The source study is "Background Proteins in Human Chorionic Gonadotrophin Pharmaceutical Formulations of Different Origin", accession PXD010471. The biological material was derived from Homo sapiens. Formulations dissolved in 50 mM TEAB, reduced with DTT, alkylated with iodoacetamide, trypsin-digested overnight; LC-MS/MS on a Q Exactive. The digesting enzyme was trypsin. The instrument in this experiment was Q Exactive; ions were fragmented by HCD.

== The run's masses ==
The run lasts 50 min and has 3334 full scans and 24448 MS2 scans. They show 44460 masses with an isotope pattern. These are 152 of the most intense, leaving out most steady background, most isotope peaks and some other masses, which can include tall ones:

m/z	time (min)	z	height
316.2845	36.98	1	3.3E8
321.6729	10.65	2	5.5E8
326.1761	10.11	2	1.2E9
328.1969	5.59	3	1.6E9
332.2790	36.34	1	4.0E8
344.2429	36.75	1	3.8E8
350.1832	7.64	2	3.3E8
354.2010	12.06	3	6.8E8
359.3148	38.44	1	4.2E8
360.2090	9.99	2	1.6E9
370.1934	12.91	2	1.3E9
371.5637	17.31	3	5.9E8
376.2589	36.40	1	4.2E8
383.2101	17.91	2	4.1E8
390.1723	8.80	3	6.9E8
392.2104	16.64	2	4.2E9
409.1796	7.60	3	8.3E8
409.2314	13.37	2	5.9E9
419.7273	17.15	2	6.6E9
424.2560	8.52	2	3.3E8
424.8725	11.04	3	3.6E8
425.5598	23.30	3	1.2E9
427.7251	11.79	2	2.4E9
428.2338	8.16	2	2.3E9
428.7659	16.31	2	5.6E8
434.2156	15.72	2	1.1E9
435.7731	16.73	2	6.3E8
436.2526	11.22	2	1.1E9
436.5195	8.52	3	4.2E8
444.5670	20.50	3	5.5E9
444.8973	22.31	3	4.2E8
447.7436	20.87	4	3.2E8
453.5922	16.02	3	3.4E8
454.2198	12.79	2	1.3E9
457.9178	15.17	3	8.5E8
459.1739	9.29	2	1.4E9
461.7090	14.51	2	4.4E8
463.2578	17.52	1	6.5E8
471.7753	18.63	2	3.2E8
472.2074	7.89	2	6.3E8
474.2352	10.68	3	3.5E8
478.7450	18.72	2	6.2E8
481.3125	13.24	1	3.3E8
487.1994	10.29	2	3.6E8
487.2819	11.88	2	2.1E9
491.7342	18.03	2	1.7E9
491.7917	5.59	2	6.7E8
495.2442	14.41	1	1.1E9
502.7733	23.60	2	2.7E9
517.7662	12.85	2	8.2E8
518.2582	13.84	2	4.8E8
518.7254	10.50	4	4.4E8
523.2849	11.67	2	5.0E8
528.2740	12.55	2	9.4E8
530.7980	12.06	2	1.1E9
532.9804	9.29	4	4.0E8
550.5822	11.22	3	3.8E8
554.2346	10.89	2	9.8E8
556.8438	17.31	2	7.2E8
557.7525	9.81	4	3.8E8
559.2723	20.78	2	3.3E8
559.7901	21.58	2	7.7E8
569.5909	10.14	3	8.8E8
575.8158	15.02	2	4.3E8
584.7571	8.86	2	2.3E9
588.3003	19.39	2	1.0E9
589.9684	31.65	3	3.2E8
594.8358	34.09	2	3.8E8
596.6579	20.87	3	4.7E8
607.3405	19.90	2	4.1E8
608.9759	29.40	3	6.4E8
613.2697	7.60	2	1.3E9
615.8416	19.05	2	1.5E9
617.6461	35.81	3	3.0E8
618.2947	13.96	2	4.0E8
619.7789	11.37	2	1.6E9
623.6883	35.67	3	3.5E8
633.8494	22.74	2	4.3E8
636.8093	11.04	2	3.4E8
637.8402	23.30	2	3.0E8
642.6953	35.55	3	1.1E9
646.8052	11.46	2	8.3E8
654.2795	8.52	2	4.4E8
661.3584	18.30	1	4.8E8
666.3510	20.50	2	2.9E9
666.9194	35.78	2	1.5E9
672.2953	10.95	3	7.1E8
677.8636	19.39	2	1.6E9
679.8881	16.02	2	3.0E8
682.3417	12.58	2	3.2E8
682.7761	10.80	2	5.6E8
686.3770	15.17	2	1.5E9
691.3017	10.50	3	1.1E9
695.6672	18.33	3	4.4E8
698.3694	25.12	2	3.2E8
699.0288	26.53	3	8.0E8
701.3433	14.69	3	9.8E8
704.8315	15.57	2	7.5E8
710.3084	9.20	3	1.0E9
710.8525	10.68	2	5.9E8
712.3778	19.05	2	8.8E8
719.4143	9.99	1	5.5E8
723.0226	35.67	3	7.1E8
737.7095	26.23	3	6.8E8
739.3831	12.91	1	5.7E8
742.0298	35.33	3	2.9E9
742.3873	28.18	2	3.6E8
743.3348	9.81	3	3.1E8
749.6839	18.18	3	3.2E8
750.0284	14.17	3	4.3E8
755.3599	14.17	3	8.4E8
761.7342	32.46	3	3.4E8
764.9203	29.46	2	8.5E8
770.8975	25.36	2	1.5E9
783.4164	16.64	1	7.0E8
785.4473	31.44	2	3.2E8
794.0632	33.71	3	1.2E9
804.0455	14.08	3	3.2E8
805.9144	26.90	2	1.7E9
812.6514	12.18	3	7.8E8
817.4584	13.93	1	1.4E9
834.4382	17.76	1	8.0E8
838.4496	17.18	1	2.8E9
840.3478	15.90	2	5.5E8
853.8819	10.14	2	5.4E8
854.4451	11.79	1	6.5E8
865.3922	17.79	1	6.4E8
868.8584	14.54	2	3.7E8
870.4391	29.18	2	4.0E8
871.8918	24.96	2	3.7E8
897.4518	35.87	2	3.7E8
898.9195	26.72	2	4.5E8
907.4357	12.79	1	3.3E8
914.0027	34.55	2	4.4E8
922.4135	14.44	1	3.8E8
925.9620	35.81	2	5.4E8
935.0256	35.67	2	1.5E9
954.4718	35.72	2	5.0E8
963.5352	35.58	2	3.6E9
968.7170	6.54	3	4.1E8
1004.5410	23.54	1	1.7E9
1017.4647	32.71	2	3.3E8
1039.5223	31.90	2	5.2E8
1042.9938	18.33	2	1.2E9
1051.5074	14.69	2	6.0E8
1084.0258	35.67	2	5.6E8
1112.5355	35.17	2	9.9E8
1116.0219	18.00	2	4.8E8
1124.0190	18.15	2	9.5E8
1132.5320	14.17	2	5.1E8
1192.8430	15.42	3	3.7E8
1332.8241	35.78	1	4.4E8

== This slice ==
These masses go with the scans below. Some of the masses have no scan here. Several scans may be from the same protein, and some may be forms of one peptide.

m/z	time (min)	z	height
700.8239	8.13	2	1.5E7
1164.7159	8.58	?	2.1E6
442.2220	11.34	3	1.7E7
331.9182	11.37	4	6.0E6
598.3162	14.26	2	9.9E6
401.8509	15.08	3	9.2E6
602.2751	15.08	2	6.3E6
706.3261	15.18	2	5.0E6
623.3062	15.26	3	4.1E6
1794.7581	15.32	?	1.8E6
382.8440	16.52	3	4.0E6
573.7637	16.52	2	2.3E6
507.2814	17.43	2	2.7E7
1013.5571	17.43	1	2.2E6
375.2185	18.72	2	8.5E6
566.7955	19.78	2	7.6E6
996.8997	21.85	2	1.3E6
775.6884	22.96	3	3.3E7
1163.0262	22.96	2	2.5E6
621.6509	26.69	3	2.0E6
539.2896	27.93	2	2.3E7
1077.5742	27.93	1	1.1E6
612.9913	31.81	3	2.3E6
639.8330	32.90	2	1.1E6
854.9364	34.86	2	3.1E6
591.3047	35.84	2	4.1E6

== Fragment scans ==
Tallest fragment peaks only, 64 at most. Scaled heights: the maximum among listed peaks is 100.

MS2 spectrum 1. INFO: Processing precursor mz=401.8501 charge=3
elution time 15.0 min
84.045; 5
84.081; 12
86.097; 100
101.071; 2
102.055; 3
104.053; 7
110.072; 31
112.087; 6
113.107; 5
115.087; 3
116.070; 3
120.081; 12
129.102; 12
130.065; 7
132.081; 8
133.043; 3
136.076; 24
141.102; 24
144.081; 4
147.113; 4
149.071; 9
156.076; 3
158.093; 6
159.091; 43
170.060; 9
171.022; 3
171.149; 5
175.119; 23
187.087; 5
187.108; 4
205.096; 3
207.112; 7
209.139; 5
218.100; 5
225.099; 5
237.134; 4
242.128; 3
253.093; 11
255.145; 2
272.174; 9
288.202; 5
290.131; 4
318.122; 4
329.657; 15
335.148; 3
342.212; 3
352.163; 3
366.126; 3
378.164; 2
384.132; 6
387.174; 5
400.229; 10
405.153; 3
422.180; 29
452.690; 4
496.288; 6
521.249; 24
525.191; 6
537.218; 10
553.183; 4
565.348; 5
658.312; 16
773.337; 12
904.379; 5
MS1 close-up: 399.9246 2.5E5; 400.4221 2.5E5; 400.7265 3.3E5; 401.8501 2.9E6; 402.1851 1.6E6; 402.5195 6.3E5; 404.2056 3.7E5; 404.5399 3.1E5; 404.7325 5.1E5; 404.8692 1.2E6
Sequence: IWMDHVSC(cam)R, probability 99%
Annotated peaks: 86.097 [imm(L/I)], 104.053 [imm(M)], 110.072 [imm(H)], 112.087 [imm(R-NH3)], 133.043 [imm(C(cam))], 158.093 [y1-NH3], 159.091 [imm(W)], 175.119 [y1], 187.108 [int(VS)], 209.139 [int(HV-CO)], 225.099 [int(DH-CO)], 237.134 [int(HV)], 253.093 [int(DH)], 272.174 [a2], 318.122 [y2-NH3], 329.657 [y5 2+], 335.148 [y2], 352.163 [int(DHV)], 378.164 [y6-H2O 2+], 384.132 [int(MDH)], 387.174 [y6 2+], 405.153 [y3-NH3], 422.180 [y3], 452.690 [y7 2+], 521.249 [y4], 537.218 [y8-NH3 2+], 658.312 [y5], 773.337 [y6], 904.379 [y7]

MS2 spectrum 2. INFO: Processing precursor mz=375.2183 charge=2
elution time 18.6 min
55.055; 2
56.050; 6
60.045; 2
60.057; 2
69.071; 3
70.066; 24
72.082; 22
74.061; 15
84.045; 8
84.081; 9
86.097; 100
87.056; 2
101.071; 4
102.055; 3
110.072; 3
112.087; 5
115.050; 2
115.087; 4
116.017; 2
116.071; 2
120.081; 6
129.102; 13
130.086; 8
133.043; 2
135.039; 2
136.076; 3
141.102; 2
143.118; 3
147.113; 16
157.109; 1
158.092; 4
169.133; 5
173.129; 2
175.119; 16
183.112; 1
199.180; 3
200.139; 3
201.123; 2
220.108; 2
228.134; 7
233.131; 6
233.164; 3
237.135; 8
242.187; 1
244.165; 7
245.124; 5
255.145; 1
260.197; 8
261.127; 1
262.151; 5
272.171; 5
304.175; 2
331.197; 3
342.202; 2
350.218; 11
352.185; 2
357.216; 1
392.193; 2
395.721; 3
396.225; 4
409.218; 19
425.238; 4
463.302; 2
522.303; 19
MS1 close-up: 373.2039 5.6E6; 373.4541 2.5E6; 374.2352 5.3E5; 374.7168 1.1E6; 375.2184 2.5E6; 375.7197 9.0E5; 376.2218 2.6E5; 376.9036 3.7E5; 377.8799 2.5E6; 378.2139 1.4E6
Sequence: GGILFSR, probability 98%
Annotated peaks: 60.045 [imm(S)], 86.097 [imm(L/I)], 87.056 [a2], 112.087 [imm(R-NH3)], 115.050 [b2], 120.081 [imm(F)], 157.109 [y1-H2O], 158.092 [y1-NH3], 175.119 [y1], 200.139 [a3], 228.134 [b3], 245.124 [y2-NH3], 262.151 [y2], 392.193 [y3-NH3], 409.218 [y3], 522.303 [y4]

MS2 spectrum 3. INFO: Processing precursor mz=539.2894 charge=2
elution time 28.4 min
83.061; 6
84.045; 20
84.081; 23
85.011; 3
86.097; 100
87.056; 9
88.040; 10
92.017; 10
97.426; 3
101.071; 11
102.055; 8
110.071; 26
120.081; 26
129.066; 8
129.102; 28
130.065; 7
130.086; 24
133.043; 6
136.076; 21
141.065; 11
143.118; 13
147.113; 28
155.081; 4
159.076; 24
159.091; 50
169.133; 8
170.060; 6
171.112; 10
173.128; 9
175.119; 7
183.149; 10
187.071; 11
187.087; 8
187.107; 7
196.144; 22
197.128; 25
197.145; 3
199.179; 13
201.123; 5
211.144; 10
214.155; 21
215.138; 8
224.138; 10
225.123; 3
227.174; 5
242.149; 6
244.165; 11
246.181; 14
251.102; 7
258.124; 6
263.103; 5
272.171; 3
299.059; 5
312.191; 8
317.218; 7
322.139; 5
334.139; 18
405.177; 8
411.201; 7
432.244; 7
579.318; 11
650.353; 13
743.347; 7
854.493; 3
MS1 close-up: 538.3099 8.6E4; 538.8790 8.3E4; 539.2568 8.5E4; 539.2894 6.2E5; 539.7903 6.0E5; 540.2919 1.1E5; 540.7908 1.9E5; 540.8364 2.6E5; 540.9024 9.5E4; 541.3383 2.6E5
Sequence: QLWAFDAVK, probability 99%
Annotated peaks: 84.045 [imm(Q-NH3)], 84.081 [imm(K-NH3)], 86.097 [imm(L/I)], 88.040 [imm(D)], 101.071 [a1], 120.081 [imm(F)], 129.102 [y1-H2O], 130.086 [y1-NH3], 143.118 [int(AV-CO)], 147.113 [y1], 159.076 [int(DA-CO)], 159.091 [imm(W)], 171.112 [int(AV)], 187.071 [int(DA)], 214.155 [a2], 224.138 [b2-H2O], 225.123 [b2-NH3], 242.149 [b2], 246.181 [y2], 258.124 [int(WA)], 263.103 [int(FD)], 317.218 [y3], 334.139 [int(AFD)], 405.177 [int(AFDA)], 411.201 [b3-NH3], 432.244 [y4], 579.318 [y5], 650.353 [y6], 743.347 [b6-H2O]

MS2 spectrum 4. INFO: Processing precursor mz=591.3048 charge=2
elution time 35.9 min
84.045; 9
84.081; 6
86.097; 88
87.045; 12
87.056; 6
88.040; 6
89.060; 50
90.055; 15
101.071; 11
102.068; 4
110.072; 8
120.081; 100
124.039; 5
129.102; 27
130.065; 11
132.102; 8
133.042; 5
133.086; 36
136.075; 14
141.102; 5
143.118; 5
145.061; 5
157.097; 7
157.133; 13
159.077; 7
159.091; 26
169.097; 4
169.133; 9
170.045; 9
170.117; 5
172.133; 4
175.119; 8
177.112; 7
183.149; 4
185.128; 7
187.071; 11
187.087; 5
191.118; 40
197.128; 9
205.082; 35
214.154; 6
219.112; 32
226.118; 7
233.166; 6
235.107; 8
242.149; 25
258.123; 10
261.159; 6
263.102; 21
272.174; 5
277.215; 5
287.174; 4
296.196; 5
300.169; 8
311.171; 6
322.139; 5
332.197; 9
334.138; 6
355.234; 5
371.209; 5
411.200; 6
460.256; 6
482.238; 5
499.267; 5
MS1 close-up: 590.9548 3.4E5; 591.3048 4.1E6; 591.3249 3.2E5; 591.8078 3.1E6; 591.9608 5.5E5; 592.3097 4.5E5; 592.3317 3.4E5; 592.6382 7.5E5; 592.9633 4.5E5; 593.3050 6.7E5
Sequence: AFIQLWAFDA, probability 98%
Annotated peaks: 84.045 [imm(Q-NH3)], 86.097 [imm(L/I)], 88.040 [imm(D)], 90.055 [y1], 101.071 [imm(Q)], 120.081 [imm(F)], 159.091 [imm(W)], 187.071 [y2-H2O], 191.118 [a2], 205.082 [y2], 214.154 [int(IQ-CO)], 219.112 [b2], 233.166 [int(FI-CO)], 235.107 [int(FD-CO)], 242.149 [int(IQ)], 258.123 [int(WA)], 261.159 [int(FI)], 263.102 [int(FD)], 272.174 [int(LW-CO)], 300.169 [int(LW)], 332.197 [b3], 334.138 [y3-H2O], 355.234 [int(IQL)], 371.209 [int(LWA)], 460.256 [b4], 499.267 [int(QLWA)]

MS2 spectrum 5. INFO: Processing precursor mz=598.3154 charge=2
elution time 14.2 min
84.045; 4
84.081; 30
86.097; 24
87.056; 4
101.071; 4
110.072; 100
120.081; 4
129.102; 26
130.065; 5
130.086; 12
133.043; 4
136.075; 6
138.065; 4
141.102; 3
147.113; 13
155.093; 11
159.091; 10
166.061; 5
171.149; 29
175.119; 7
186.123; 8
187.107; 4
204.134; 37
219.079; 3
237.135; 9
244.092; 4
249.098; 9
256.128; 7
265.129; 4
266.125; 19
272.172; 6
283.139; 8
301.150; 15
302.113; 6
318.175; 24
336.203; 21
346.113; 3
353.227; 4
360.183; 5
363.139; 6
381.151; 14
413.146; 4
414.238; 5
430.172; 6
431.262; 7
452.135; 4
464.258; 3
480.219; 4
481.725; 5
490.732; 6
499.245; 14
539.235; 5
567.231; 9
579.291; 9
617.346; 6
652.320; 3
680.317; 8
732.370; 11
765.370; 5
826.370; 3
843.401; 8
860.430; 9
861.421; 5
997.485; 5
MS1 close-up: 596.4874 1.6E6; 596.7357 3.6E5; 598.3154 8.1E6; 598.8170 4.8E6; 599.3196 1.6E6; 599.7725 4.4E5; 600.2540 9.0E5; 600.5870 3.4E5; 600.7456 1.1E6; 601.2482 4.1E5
Sequence: VVHQDWLNGK, probability 99%
Annotated peaks: 84.045 [imm(Q-NH3)], 84.081 [imm(K-NH3)], 86.097 [imm(L/I)], 87.056 [imm(N)], 101.071 [imm(Q)], 110.072 [imm(H)], 129.102 [y1-H2O], 130.086 [y1-NH3], 147.113 [y1], 159.091 [imm(W)], 171.149 [a2], 186.123 [y2-H2O], 187.107 [y2-NH3], 204.134 [y2], 237.135 [int(VH)], 244.092 [int(QD)], 266.125 [int(HQ)], 301.150 [y3-NH3], 302.113 [int(DW)], 318.175 [y3], 336.203 [b3], 381.151 [int(HQD)], 414.238 [y4-NH3], 430.172 [int(QDW)], 431.262 [y4], 464.258 [b4], 480.219 [int(VHQD)], 490.732 [y8-NH3 2+], 499.245 [y8 2+], 567.231 [int(HQDW)], 579.291 [b5], 617.346 [y5], 732.370 [y6], 765.370 [b6], 843.401 [y7-NH3], 860.430 [y7], 861.421 [b7-NH3], 997.485 [y8]

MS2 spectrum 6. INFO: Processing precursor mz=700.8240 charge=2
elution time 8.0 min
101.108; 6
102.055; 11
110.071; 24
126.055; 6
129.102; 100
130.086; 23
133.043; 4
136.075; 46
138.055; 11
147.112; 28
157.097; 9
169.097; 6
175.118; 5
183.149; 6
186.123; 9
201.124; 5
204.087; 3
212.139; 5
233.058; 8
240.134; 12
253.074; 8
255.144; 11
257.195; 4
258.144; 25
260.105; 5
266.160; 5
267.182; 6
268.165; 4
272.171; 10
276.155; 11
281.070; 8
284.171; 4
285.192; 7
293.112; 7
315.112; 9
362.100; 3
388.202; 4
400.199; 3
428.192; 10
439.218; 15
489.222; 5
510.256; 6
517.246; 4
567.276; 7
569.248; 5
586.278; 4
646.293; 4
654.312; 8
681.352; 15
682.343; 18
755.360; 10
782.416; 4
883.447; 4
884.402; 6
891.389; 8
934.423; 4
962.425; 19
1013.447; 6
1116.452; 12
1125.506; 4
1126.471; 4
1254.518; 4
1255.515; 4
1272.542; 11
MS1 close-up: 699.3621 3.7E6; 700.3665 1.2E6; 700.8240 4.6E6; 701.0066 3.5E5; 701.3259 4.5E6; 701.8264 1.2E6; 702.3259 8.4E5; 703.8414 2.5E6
Sequence: KGVCEETSGAYEK, probability 99%
Annotated peaks: 101.108 [a1], 102.055 [imm(E)], 129.102 [y1-H2O], 130.086 [y1-NH3], 136.075 [imm(Y)], 147.112 [y1], 157.097 [int(GV)], 169.097 [b2-NH3], 186.123 [b2], 233.058 [int(CE)], 257.195 [a3], 258.144 [y2-H2O], 260.105 [int(GVC)], 267.182 [b3-H2O], 268.165 [b3-NH3], 276.155 [y2], 285.192 [b3], 293.112 [int(YE)], 362.100 [int(CEE)], 388.202 [b4], 439.218 [y3], 510.256 [y4], 517.246 [b5], 567.276 [y5], 646.293 [b6], 654.312 [y6], 755.360 [y7], 884.402 [y8], 891.389 [b9], 962.425 [b10], 1013.447 [y9], 1116.452 [y10], 1125.506 [b11], 1254.518 [b12], 1255.515 [y12-NH3], 1272.542 [y12]

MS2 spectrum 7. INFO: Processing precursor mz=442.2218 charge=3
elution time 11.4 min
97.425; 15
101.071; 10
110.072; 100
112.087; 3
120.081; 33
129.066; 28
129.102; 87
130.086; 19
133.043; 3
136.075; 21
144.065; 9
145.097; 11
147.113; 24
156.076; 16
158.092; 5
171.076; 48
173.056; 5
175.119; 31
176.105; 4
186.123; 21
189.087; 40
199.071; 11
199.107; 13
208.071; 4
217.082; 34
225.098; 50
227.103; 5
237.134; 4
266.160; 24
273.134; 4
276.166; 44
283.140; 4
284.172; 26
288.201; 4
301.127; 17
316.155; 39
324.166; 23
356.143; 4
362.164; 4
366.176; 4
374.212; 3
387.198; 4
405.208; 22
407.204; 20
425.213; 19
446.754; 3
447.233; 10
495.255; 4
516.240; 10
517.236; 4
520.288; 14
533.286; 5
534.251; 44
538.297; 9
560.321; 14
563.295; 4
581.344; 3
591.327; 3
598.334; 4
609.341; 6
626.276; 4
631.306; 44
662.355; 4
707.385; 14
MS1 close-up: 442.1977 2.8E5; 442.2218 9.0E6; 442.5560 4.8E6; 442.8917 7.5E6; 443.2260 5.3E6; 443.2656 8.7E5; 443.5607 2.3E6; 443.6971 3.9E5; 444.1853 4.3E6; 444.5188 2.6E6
Sequence: TDTDGKFLYHK, probability 99%
Annotated peaks: 110.072 [imm(H)], 120.081 [imm(F)], 129.102 [y1-H2O], 130.086 [y1-NH3], 136.075 [imm(Y)], 147.113 [y1], 189.087 [a2], 199.071 [b2-H2O], 217.082 [b2], 266.160 [y2-H2O], 284.172 [y2], 301.127 [b6-NH3 2+], 446.754 [y7 2+], 447.233 [y3], 495.255 [y8-H2O 2+], 560.321 [y4], 707.385 [y5]

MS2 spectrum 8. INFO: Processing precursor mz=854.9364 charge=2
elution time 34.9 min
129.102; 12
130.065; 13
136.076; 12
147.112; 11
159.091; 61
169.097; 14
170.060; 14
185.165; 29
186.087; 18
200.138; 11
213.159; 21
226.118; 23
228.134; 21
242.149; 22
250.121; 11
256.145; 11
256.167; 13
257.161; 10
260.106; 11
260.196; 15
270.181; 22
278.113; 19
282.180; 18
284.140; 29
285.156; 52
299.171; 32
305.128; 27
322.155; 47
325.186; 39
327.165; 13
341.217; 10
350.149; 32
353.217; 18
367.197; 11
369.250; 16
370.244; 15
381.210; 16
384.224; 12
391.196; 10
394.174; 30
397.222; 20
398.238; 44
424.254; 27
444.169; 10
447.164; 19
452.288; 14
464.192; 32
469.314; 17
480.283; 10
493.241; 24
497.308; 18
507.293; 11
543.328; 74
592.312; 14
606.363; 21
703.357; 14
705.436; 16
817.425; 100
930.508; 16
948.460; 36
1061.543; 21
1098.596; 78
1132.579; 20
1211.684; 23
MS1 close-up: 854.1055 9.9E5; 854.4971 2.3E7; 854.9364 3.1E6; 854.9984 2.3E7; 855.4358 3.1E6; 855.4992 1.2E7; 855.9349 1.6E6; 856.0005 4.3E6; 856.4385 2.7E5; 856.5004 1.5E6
Sequence: WYNLAIGSTC(cam)PWLK, probability 99%
Annotated peaks: 129.102 [y1-H2O], 136.076 [imm(Y)], 147.112 [y1], 159.091 [imm(W)], 242.149 [int(AIG)], 260.196 [y2], 299.171 [int(NLA)], 322.155 [a2], 350.149 [b2], 391.196 [int(YNL)], 397.222 [int(PWL)], 444.169 [int(C(cam)PW)], 447.164 [b3-NH3], 464.192 [b3], 543.328 [y4], 703.357 [y5], 948.460 [y8], 1061.543 [y9], 1132.579 [y10]

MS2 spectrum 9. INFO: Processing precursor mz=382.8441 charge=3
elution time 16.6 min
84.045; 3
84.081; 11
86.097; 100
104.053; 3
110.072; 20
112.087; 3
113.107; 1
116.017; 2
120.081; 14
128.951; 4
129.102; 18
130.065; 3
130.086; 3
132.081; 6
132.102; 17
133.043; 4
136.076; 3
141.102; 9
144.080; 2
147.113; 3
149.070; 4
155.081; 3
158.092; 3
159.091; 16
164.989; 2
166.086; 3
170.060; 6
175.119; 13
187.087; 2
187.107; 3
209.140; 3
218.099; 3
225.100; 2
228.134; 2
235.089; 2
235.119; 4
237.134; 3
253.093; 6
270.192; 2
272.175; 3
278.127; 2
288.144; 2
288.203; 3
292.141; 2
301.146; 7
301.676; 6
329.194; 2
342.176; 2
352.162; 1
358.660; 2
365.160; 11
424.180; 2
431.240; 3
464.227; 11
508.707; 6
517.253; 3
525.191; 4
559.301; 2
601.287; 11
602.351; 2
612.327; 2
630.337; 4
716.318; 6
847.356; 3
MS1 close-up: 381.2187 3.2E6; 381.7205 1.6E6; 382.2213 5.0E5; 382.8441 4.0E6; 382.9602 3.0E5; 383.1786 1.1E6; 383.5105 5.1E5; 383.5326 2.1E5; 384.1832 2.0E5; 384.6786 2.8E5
Against scan 1, the neutral mass is about 57.02 Da lighter. Shared peaks include scan 1's y1. Moved by the same mass, divided by the ion's charge: scan 1's y2 to 278.127, y3 to 365.160, y4 to 464.227, y5 to 601.287, y5 2+ to 301.146.
Sequence: IWMDHVSCR, probability 99%
Annotated peaks: 86.097 [imm(L/I)], 104.053 [imm(M)], 110.072 [imm(H)], 112.087 [imm(R-NH3)], 158.092 [y1-NH3], 159.091 [imm(W)], 175.119 [y1], 187.107 [int(VS)], 209.140 [int(HV-CO)], 237.134 [int(HV)], 253.093 [int(DH)], 272.175 [a2], 278.127 [y2], 292.141 [y5-H2O 2+], 301.146 [y5 2+], 352.162 [int(DHV)], 358.660 [y6 2+], 365.160 [y3], 424.180 [y7 2+], 464.227 [y4], 508.707 [y8-NH3 2+], 601.287 [y5], 716.318 [y6], 847.356 [y7]

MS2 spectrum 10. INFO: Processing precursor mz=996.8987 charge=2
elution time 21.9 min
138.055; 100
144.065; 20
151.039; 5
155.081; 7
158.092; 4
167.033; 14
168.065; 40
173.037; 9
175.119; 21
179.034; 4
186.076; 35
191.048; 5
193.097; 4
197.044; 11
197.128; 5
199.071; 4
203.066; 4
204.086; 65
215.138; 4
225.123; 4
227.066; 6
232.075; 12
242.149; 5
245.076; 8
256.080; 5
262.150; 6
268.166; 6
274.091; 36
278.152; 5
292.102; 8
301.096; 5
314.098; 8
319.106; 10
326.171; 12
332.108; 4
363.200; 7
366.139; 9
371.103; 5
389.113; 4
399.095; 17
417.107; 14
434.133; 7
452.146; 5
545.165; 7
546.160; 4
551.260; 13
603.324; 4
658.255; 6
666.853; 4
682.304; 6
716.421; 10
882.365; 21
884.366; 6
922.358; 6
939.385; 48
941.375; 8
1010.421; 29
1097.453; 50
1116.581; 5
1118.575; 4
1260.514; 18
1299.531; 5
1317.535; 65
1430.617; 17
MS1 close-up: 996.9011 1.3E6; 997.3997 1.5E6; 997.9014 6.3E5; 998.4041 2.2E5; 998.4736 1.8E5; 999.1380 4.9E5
Sequence: EDSCQLGYSAGPCMGMTSR, probability 99%
Annotated peaks: 155.081 [int(GP)], 158.092 [y1-NH3], 173.037 [int(SC-H2O)], 175.119 [y1], 191.048 [int(SC)], 203.066 [int(DS)], 227.066 [b2-H2O], 232.075 [int(CQ)], 242.149 [int(QL)], 245.076 [b2], 262.150 [y2], 301.096 [int(SCQ-H2O)], 314.098 [b3-H2O], 319.106 [int(SCQ)], 332.108 [b3], 363.200 [y3], 417.107 [b4-H2O], 434.133 [int(DSCQ)], 545.165 [b5-H2O], 551.260 [y5], 658.255 [b6-H2O], 682.304 [y6], 882.365 [y8], 922.358 [y9-NH3], 939.385 [y9], 1010.421 [y10], 1097.453 [y11], 1260.514 [y12], 1299.531 [y13-H2O], 1317.535 [y13], 1430.617 [y14]

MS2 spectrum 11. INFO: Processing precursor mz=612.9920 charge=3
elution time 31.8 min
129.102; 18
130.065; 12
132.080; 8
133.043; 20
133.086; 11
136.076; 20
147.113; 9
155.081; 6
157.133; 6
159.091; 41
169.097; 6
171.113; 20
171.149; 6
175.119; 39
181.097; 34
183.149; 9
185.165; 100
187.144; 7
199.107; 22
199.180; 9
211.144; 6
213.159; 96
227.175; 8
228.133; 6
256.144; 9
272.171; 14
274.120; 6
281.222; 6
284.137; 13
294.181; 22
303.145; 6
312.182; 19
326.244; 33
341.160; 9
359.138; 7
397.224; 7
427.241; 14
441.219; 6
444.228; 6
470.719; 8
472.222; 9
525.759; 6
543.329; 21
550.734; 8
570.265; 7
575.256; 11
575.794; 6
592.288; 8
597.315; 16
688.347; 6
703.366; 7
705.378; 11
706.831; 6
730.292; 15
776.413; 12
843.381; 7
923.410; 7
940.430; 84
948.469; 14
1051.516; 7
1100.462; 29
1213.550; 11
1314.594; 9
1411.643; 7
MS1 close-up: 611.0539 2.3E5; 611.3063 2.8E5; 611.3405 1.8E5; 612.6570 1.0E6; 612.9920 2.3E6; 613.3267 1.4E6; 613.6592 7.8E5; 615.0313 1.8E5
Compared with scan 8, the neutral mass is about 128.10 Da heavier. Recurring here: that scan's y1, y4, y5 and y8. Shifted by that mass: that scan's b3 to 592.288 (b4 here).
Sequence: KWYNLAIGSTC(cam)PWLK, probability 90%
Annotated peaks: 129.102 [y1-H2O], 133.043 [imm(C(cam))], 136.076 [imm(Y)], 147.113 [y1], 159.091 [imm(W)], 272.171 [y4 2+], 543.329 [y4], 575.256 [b4-NH3], 592.288 [b4], 688.347 [b5-NH3], 703.366 [y5], 705.378 [b5], 776.413 [b6], 948.469 [y8]

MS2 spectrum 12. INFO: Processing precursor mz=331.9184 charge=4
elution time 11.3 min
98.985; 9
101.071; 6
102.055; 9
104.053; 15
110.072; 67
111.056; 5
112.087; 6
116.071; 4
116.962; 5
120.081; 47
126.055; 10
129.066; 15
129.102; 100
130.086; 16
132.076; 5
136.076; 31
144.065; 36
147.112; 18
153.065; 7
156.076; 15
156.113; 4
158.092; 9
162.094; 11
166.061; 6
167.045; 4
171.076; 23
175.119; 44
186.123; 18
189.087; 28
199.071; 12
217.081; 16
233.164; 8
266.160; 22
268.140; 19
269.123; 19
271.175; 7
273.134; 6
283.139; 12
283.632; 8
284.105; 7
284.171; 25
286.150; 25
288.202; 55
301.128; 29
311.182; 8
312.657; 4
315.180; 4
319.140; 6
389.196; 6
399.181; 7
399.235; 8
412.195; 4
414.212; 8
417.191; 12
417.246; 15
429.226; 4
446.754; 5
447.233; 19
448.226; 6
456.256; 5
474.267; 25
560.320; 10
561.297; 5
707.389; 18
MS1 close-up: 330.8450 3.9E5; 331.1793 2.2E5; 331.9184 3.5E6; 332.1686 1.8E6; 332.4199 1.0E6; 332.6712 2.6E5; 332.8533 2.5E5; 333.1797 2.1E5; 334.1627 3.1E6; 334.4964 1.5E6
The same neutral mass as scan 7, in a different charge state and at about the same time. The peaks in common include that scan's b2, y1, y2, y3, y4, y5 and y7 2+.
Sequence: TDTDGKFLYHK, probability 99%
Annotated peaks: 110.072 [imm(H)], 120.081 [imm(F)], 129.102 [y1-H2O], 130.086 [y1-NH3], 136.076 [imm(Y)], 147.112 [y1], 189.087 [a2], 199.071 [b2-H2O], 217.081 [b2], 266.160 [y2-H2O], 284.171 [y2], 301.128 [b6-NH3 2+], 414.212 [int(LYH)], 429.226 [y3-H2O], 446.754 [y7 2+], 447.233 [y3], 560.320 [y4], 707.389 [y5]

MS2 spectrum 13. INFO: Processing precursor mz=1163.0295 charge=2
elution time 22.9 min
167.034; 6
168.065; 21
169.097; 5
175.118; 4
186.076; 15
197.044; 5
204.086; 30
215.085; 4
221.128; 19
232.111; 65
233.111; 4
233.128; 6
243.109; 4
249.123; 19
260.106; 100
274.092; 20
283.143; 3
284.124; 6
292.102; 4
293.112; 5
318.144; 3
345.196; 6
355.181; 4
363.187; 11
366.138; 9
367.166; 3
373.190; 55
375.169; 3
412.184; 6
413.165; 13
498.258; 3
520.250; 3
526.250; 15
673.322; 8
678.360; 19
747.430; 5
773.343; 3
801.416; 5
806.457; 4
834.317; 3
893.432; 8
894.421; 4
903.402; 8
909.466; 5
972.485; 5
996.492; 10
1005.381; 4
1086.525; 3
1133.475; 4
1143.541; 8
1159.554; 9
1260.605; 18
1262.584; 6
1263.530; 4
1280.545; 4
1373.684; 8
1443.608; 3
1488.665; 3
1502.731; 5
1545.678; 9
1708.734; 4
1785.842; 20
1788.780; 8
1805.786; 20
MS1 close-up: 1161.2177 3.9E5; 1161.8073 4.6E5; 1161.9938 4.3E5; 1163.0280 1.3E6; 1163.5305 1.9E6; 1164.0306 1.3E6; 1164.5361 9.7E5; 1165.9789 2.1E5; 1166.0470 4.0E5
Sequence: C(cam)VLFPYGGC(cam)QGNGNKFYSEK, probability 99%
Annotated peaks: 232.111 [a2], 233.111 [a2 isotope], 260.106 [b2], 318.144 [int(PYG)], 345.196 [a3], 355.181 [b3-H2O], 363.187 [y3], 373.190 [b3], 375.169 [int(PYGG)], 520.250 [b4], 526.250 [y4], 673.322 [y5], 773.343 [y14 2+], 801.416 [y6], 894.421 [b8], 903.402 [y16 2+], 972.485 [y8], 1086.525 [y9], 1143.541 [y10], 1488.665 [y13], 1545.678 [y14], 1708.734 [y15], 1788.780 [y16-NH3], 1805.786 [y16]

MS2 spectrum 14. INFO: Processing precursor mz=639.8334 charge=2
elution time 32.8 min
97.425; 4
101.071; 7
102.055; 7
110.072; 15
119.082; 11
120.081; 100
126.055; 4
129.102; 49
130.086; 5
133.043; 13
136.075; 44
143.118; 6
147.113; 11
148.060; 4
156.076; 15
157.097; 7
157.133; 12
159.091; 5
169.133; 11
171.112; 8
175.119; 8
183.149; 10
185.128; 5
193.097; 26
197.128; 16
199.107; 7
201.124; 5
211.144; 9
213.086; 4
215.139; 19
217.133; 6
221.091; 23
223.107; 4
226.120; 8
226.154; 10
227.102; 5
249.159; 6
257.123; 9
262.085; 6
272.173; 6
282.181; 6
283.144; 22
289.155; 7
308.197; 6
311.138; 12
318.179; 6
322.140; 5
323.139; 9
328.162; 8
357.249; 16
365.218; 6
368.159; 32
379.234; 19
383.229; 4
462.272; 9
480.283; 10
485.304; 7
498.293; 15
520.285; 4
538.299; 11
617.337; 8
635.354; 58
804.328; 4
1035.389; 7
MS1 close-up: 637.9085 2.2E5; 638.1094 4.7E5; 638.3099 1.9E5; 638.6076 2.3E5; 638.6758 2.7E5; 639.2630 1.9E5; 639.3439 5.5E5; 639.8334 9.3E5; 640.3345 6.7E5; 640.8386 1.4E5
Sequence: GYFYIPPLATH, probability 99%
Annotated peaks: 110.072 [imm(H)], 120.081 [imm(F)], 136.075 [imm(Y)], 156.076 [y1], 157.133 [int(LA-CO)], 183.149 [int(IP-CO)], 185.128 [int(LA)], 193.097 [a2], 211.144 [int(IP)], 221.091 [b2], 257.123 [y2], 282.181 [int(PLA)], 283.144 [int(YF-CO)], 308.197 [int(IPP)], 311.138 [int(YF)], 318.179 [y6 2+], 328.162 [y3], 368.159 [b3], 379.234 [int(PPLA)], 383.229 [int(PLAT)], 480.283 [int(PPLAT)], 520.285 [y5-H2O], 538.299 [y5], 617.337 [y6-H2O], 635.354 [y6]

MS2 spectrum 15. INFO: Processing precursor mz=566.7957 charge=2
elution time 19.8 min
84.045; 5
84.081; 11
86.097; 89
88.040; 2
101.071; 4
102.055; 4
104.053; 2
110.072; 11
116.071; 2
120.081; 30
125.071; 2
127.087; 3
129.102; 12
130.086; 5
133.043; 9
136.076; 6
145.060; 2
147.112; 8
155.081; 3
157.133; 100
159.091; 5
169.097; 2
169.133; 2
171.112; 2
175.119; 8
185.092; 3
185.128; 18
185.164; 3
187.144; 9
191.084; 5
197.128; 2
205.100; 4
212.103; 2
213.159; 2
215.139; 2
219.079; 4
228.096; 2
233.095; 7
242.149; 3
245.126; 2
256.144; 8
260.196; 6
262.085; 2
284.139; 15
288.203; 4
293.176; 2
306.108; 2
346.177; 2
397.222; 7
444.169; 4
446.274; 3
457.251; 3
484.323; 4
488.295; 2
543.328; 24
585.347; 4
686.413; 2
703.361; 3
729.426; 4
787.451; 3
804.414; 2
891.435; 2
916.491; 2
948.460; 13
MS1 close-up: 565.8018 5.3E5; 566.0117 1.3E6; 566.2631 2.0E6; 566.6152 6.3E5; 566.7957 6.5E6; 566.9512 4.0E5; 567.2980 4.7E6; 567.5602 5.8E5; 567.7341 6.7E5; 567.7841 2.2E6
Compared with scan 8, the neutral mass is about 576.28 Da lighter. The peaks in common include scan 8's y1, y2, y4, y5 and y8.
Sequence: AIGSTC(cam)PWLK, probability 99%
Annotated peaks: 84.081 [imm(K-NH3)], 86.097 [imm(L/I)], 129.102 [y1-H2O], 130.086 [y1-NH3], 133.043 [imm(C(cam))], 145.060 [int(GS)], 147.112 [y1], 157.133 [a2], 159.091 [imm(W)], 171.112 [int(IG)], 185.128 [b2], 242.149 [b3], 256.144 [int(PW-CO)], 260.196 [y2], 262.085 [int(TC(cam))], 284.139 [int(PW)], 397.222 [int(PWL)], 444.169 [int(C(cam)PW)], 446.274 [y3], 543.328 [y4], 703.361 [y5], 804.414 [y6], 891.435 [y7], 948.460 [y8]

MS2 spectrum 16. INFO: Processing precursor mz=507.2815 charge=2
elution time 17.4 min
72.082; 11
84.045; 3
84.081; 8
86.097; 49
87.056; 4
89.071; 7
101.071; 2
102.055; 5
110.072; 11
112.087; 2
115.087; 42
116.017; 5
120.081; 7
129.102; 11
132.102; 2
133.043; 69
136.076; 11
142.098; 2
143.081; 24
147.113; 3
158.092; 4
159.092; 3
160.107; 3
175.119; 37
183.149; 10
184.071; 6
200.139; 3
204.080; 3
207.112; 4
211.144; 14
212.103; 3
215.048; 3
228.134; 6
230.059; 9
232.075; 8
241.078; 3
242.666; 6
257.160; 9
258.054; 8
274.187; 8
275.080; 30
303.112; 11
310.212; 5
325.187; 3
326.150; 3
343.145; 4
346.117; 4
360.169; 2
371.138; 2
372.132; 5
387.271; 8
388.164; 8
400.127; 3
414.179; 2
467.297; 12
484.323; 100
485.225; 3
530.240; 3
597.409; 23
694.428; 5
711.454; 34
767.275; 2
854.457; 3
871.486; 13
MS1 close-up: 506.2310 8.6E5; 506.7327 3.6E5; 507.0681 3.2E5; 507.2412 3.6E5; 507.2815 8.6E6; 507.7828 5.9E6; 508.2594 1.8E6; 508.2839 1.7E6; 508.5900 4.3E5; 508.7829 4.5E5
Sequence: AAC(cam)NLPIVR, probability 99%
Annotated peaks: 72.082 [imm(V)], 86.097 [imm(L/I)], 87.056 [imm(N)], 112.087 [imm(R-NH3)], 115.087 [a2], 133.043 [imm(C(cam))], 143.081 [b2], 158.092 [y1-NH3], 175.119 [y1], 183.149 [int(LP-CO)], 200.139 [int(NL-CO)], 204.080 [int(AC(cam)-CO)], 211.144 [int(LP)], 228.134 [int(NL)], 232.075 [int(AC(cam))], 242.666 [y4 2+], 257.160 [y2-NH3], 274.187 [y2], 275.080 [int(C(cam)N)], 303.112 [b3], 310.212 [int(PIV)], 325.187 [int(NLP)], 346.117 [int(AC(cam)N)], 387.271 [y3], 388.164 [int(C(cam)NL)], 400.127 [b4-NH3], 467.297 [y4-NH3], 484.323 [y4], 530.240 [b5], 597.409 [y5], 694.428 [y6-NH3], 711.454 [y6], 854.457 [y7-NH3], 871.486 [y7]

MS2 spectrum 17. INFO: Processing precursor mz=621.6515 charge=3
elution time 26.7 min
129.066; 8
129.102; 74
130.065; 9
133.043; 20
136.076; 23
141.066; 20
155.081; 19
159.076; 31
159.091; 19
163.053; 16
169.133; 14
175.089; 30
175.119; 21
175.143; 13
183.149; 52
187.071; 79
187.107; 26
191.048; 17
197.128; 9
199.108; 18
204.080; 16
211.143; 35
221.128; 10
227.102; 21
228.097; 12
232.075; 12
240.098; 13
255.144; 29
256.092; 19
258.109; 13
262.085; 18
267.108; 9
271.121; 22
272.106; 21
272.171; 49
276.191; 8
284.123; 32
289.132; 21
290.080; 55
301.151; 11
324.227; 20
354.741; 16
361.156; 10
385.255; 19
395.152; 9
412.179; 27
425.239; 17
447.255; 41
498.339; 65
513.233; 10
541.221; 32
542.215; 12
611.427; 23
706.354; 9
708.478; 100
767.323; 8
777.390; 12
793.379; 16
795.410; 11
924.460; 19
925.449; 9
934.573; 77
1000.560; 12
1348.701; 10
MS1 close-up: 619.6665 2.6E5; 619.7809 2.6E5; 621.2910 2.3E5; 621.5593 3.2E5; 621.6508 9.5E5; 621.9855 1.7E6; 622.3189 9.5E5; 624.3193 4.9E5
Sequence: EC(cam)VPGEQEPEPILIPR, probability 99%
Annotated peaks: 133.043 [imm(C(cam))], 175.119 [y1], 255.144 [y2-NH3], 262.085 [a2], 272.171 [y2], 284.123 [int(PGE)], 290.080 [b2], 324.227 [int(PIL)], 354.741 [y6 2+], 361.156 [a3], 385.255 [y3], 412.179 [int(PGEQ)], 498.339 [y4], 541.221 [int(PGEQE)], 611.427 [y5], 708.478 [y6], 934.573 [y8]

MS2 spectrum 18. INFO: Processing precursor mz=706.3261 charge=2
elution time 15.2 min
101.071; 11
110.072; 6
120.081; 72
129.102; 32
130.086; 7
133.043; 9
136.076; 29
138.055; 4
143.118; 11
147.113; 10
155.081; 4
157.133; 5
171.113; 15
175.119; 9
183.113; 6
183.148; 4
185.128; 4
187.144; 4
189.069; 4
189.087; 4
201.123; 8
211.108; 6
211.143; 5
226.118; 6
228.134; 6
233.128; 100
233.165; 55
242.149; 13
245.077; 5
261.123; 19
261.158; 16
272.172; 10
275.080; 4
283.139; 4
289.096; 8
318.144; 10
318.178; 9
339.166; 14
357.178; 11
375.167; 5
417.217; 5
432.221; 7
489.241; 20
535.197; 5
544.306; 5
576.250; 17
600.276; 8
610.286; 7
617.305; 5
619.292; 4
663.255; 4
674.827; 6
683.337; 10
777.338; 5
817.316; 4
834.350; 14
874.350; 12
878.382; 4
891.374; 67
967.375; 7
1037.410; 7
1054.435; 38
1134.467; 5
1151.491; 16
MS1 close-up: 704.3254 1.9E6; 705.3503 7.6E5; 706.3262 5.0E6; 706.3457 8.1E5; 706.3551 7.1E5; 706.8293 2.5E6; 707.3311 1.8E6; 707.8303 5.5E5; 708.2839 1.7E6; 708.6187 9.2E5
Sequence: LFPYGGC(cam)QGNGNK, probability 99%
Annotated peaks: 101.071 [imm(Q)], 120.081 [imm(F)], 129.102 [y1-H2O], 130.086 [y1-NH3], 133.043 [imm(C(cam))], 136.076 [imm(Y)], 147.113 [y1], 233.128 [int(PY-CO)], 233.165 [a2], 261.123 [int(PY)], 261.158 [b2], 275.080 [int(GGC(cam))], 289.096 [int(C(cam)Q)], 318.144 [int(PYG)], 318.178 [y3], 375.167 [int(PYGG)], 432.221 [y4], 489.241 [y5], 535.197 [int(PYGGC(cam))], 576.250 [y11 2+], 600.276 [y6-NH3], 617.305 [y6], 663.255 [int(PYGGC(cam)Q)], 777.338 [y7], 817.316 [y8-NH3], 834.350 [y8], 874.350 [y9-NH3], 891.374 [y9], 1037.410 [y10-NH3], 1054.435 [y10], 1134.467 [b11-NH3], 1151.491 [b11]

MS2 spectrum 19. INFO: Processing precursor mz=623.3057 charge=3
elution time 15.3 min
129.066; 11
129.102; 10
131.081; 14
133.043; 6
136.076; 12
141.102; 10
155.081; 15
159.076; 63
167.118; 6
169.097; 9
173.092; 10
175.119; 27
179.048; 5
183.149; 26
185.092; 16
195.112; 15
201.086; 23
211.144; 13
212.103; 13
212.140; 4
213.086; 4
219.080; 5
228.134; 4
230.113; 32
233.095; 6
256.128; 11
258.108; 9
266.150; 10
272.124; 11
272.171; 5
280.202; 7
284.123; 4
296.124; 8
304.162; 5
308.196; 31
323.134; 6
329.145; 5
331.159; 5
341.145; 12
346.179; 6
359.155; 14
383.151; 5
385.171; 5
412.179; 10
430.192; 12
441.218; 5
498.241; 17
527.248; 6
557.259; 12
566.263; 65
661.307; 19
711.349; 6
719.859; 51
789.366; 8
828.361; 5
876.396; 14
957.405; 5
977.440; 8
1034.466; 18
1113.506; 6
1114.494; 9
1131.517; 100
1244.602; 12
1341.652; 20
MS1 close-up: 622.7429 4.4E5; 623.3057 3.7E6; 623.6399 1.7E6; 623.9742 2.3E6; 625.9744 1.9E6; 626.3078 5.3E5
Sequence: TGAEAPPLPGTSQYGHER, probability 99%
Annotated peaks: 129.066 [int(GA)], 131.081 [a2], 136.076 [imm(Y)], 141.102 [int(AP-CO)], 155.081 [int(PG)], 159.076 [b2], 167.118 [int(PP-CO)], 169.097 [int(AP)], 173.092 [int(AE-CO)], 175.119 [y1], 183.149 [int(PL-CO)], 195.112 [int(PP)], 201.086 [int(AE)], 211.144 [int(PL)], 212.103 [b3-H2O], 230.113 [b3], 256.128 [int(PGT)], 258.108 [int(GAE)], 266.150 [int(APP)], 272.124 [int(AEA)], 304.162 [y2], 308.196 [int(PPL)], 329.145 [int(GAEA)], 331.159 [y5 2+], 341.145 [b4-H2O], 359.155 [b4], 412.179 [b5-H2O], 430.192 [b5], 441.218 [y3], 498.241 [y4], 527.248 [b6], 557.259 [y10-H2O 2+], 566.263 [y10 2+], 661.307 [y5], 711.349 [y13-NH3 2+], 719.859 [y13 2+], 789.366 [y6], 876.396 [y7], 977.440 [y8], 1034.466 [y9], 1113.506 [y10-H2O], 1114.494 [y10-NH3], 1131.517 [y10], 1244.602 [y11], 1341.652 [y12]

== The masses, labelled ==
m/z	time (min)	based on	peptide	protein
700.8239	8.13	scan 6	KGVCEETSGAYEK	AMBP
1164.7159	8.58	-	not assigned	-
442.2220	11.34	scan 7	TDTDGKFLYHK	AMBP
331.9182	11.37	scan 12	TDTDGKFLYHK	AMBP
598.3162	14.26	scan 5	VVHQDWLNGK	IGHG2
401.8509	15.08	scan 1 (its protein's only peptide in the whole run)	IWMDHVSC(cam)R	CD163 (rests on one peptide)
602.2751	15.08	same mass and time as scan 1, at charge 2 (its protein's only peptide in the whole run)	IWMDHVSC(cam)R	CD163 (rests on one peptide)
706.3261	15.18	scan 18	LFPYGGC(cam)QGNGNK	AMBP
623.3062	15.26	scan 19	TGAEAPPLPGTSQYGHER	CD300LG
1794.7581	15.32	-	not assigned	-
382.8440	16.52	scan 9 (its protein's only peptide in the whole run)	IWMDHVSCR	CD163 (rests on one peptide)
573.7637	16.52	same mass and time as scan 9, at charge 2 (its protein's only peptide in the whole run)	IWMDHVSCR	CD163 (rests on one peptide)
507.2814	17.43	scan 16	AAC(cam)NLPIVR	AMBP
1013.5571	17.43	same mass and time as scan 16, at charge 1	AAC(cam)NLPIVR	AMBP
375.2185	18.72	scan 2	GGILFSR	CD300LG
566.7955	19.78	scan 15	AIGSTC(cam)PWLK	AMBP
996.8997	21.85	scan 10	EDSCQLGYSAGPCMGMTSR	AMBP
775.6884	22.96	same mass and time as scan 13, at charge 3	C(cam)VLFPYGGC(cam)QGNGNKFYSEK	AMBP
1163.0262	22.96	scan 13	C(cam)VLFPYGGC(cam)QGNGNKFYSEK	AMBP
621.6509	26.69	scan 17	EC(cam)VPGEQEPEPILIPR	AMBP
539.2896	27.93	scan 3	QLWAFDAVK	AMBP
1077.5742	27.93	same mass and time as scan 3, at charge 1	QLWAFDAVK	AMBP
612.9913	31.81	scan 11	KWYNLAIGSTC(cam)PWLK	AMBP
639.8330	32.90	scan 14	GYFYIPPLATH	CD46
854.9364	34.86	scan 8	WYNLAIGSTC(cam)PWLK	AMBP
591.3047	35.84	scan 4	AFIQLWAFDA	AMBP

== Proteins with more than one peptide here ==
- Scans 2 and 19: 2 peptides of CMRF35-like molecule 9 (CD300LG, Q6UXG3). These scans cover residues 54-60 and 177-194 of its 332 residues.
- Scans 3, 4, 6, 7, 8, 10, 11, 12, 13, 15, 16, 17 and 18: 12 peptides of Protein AMBP (AMBP, P02760). These scans cover residues 43-57, 88-111, 187-202, 228-246, 285-293, 298-309 and 312-331 of its 352 residues.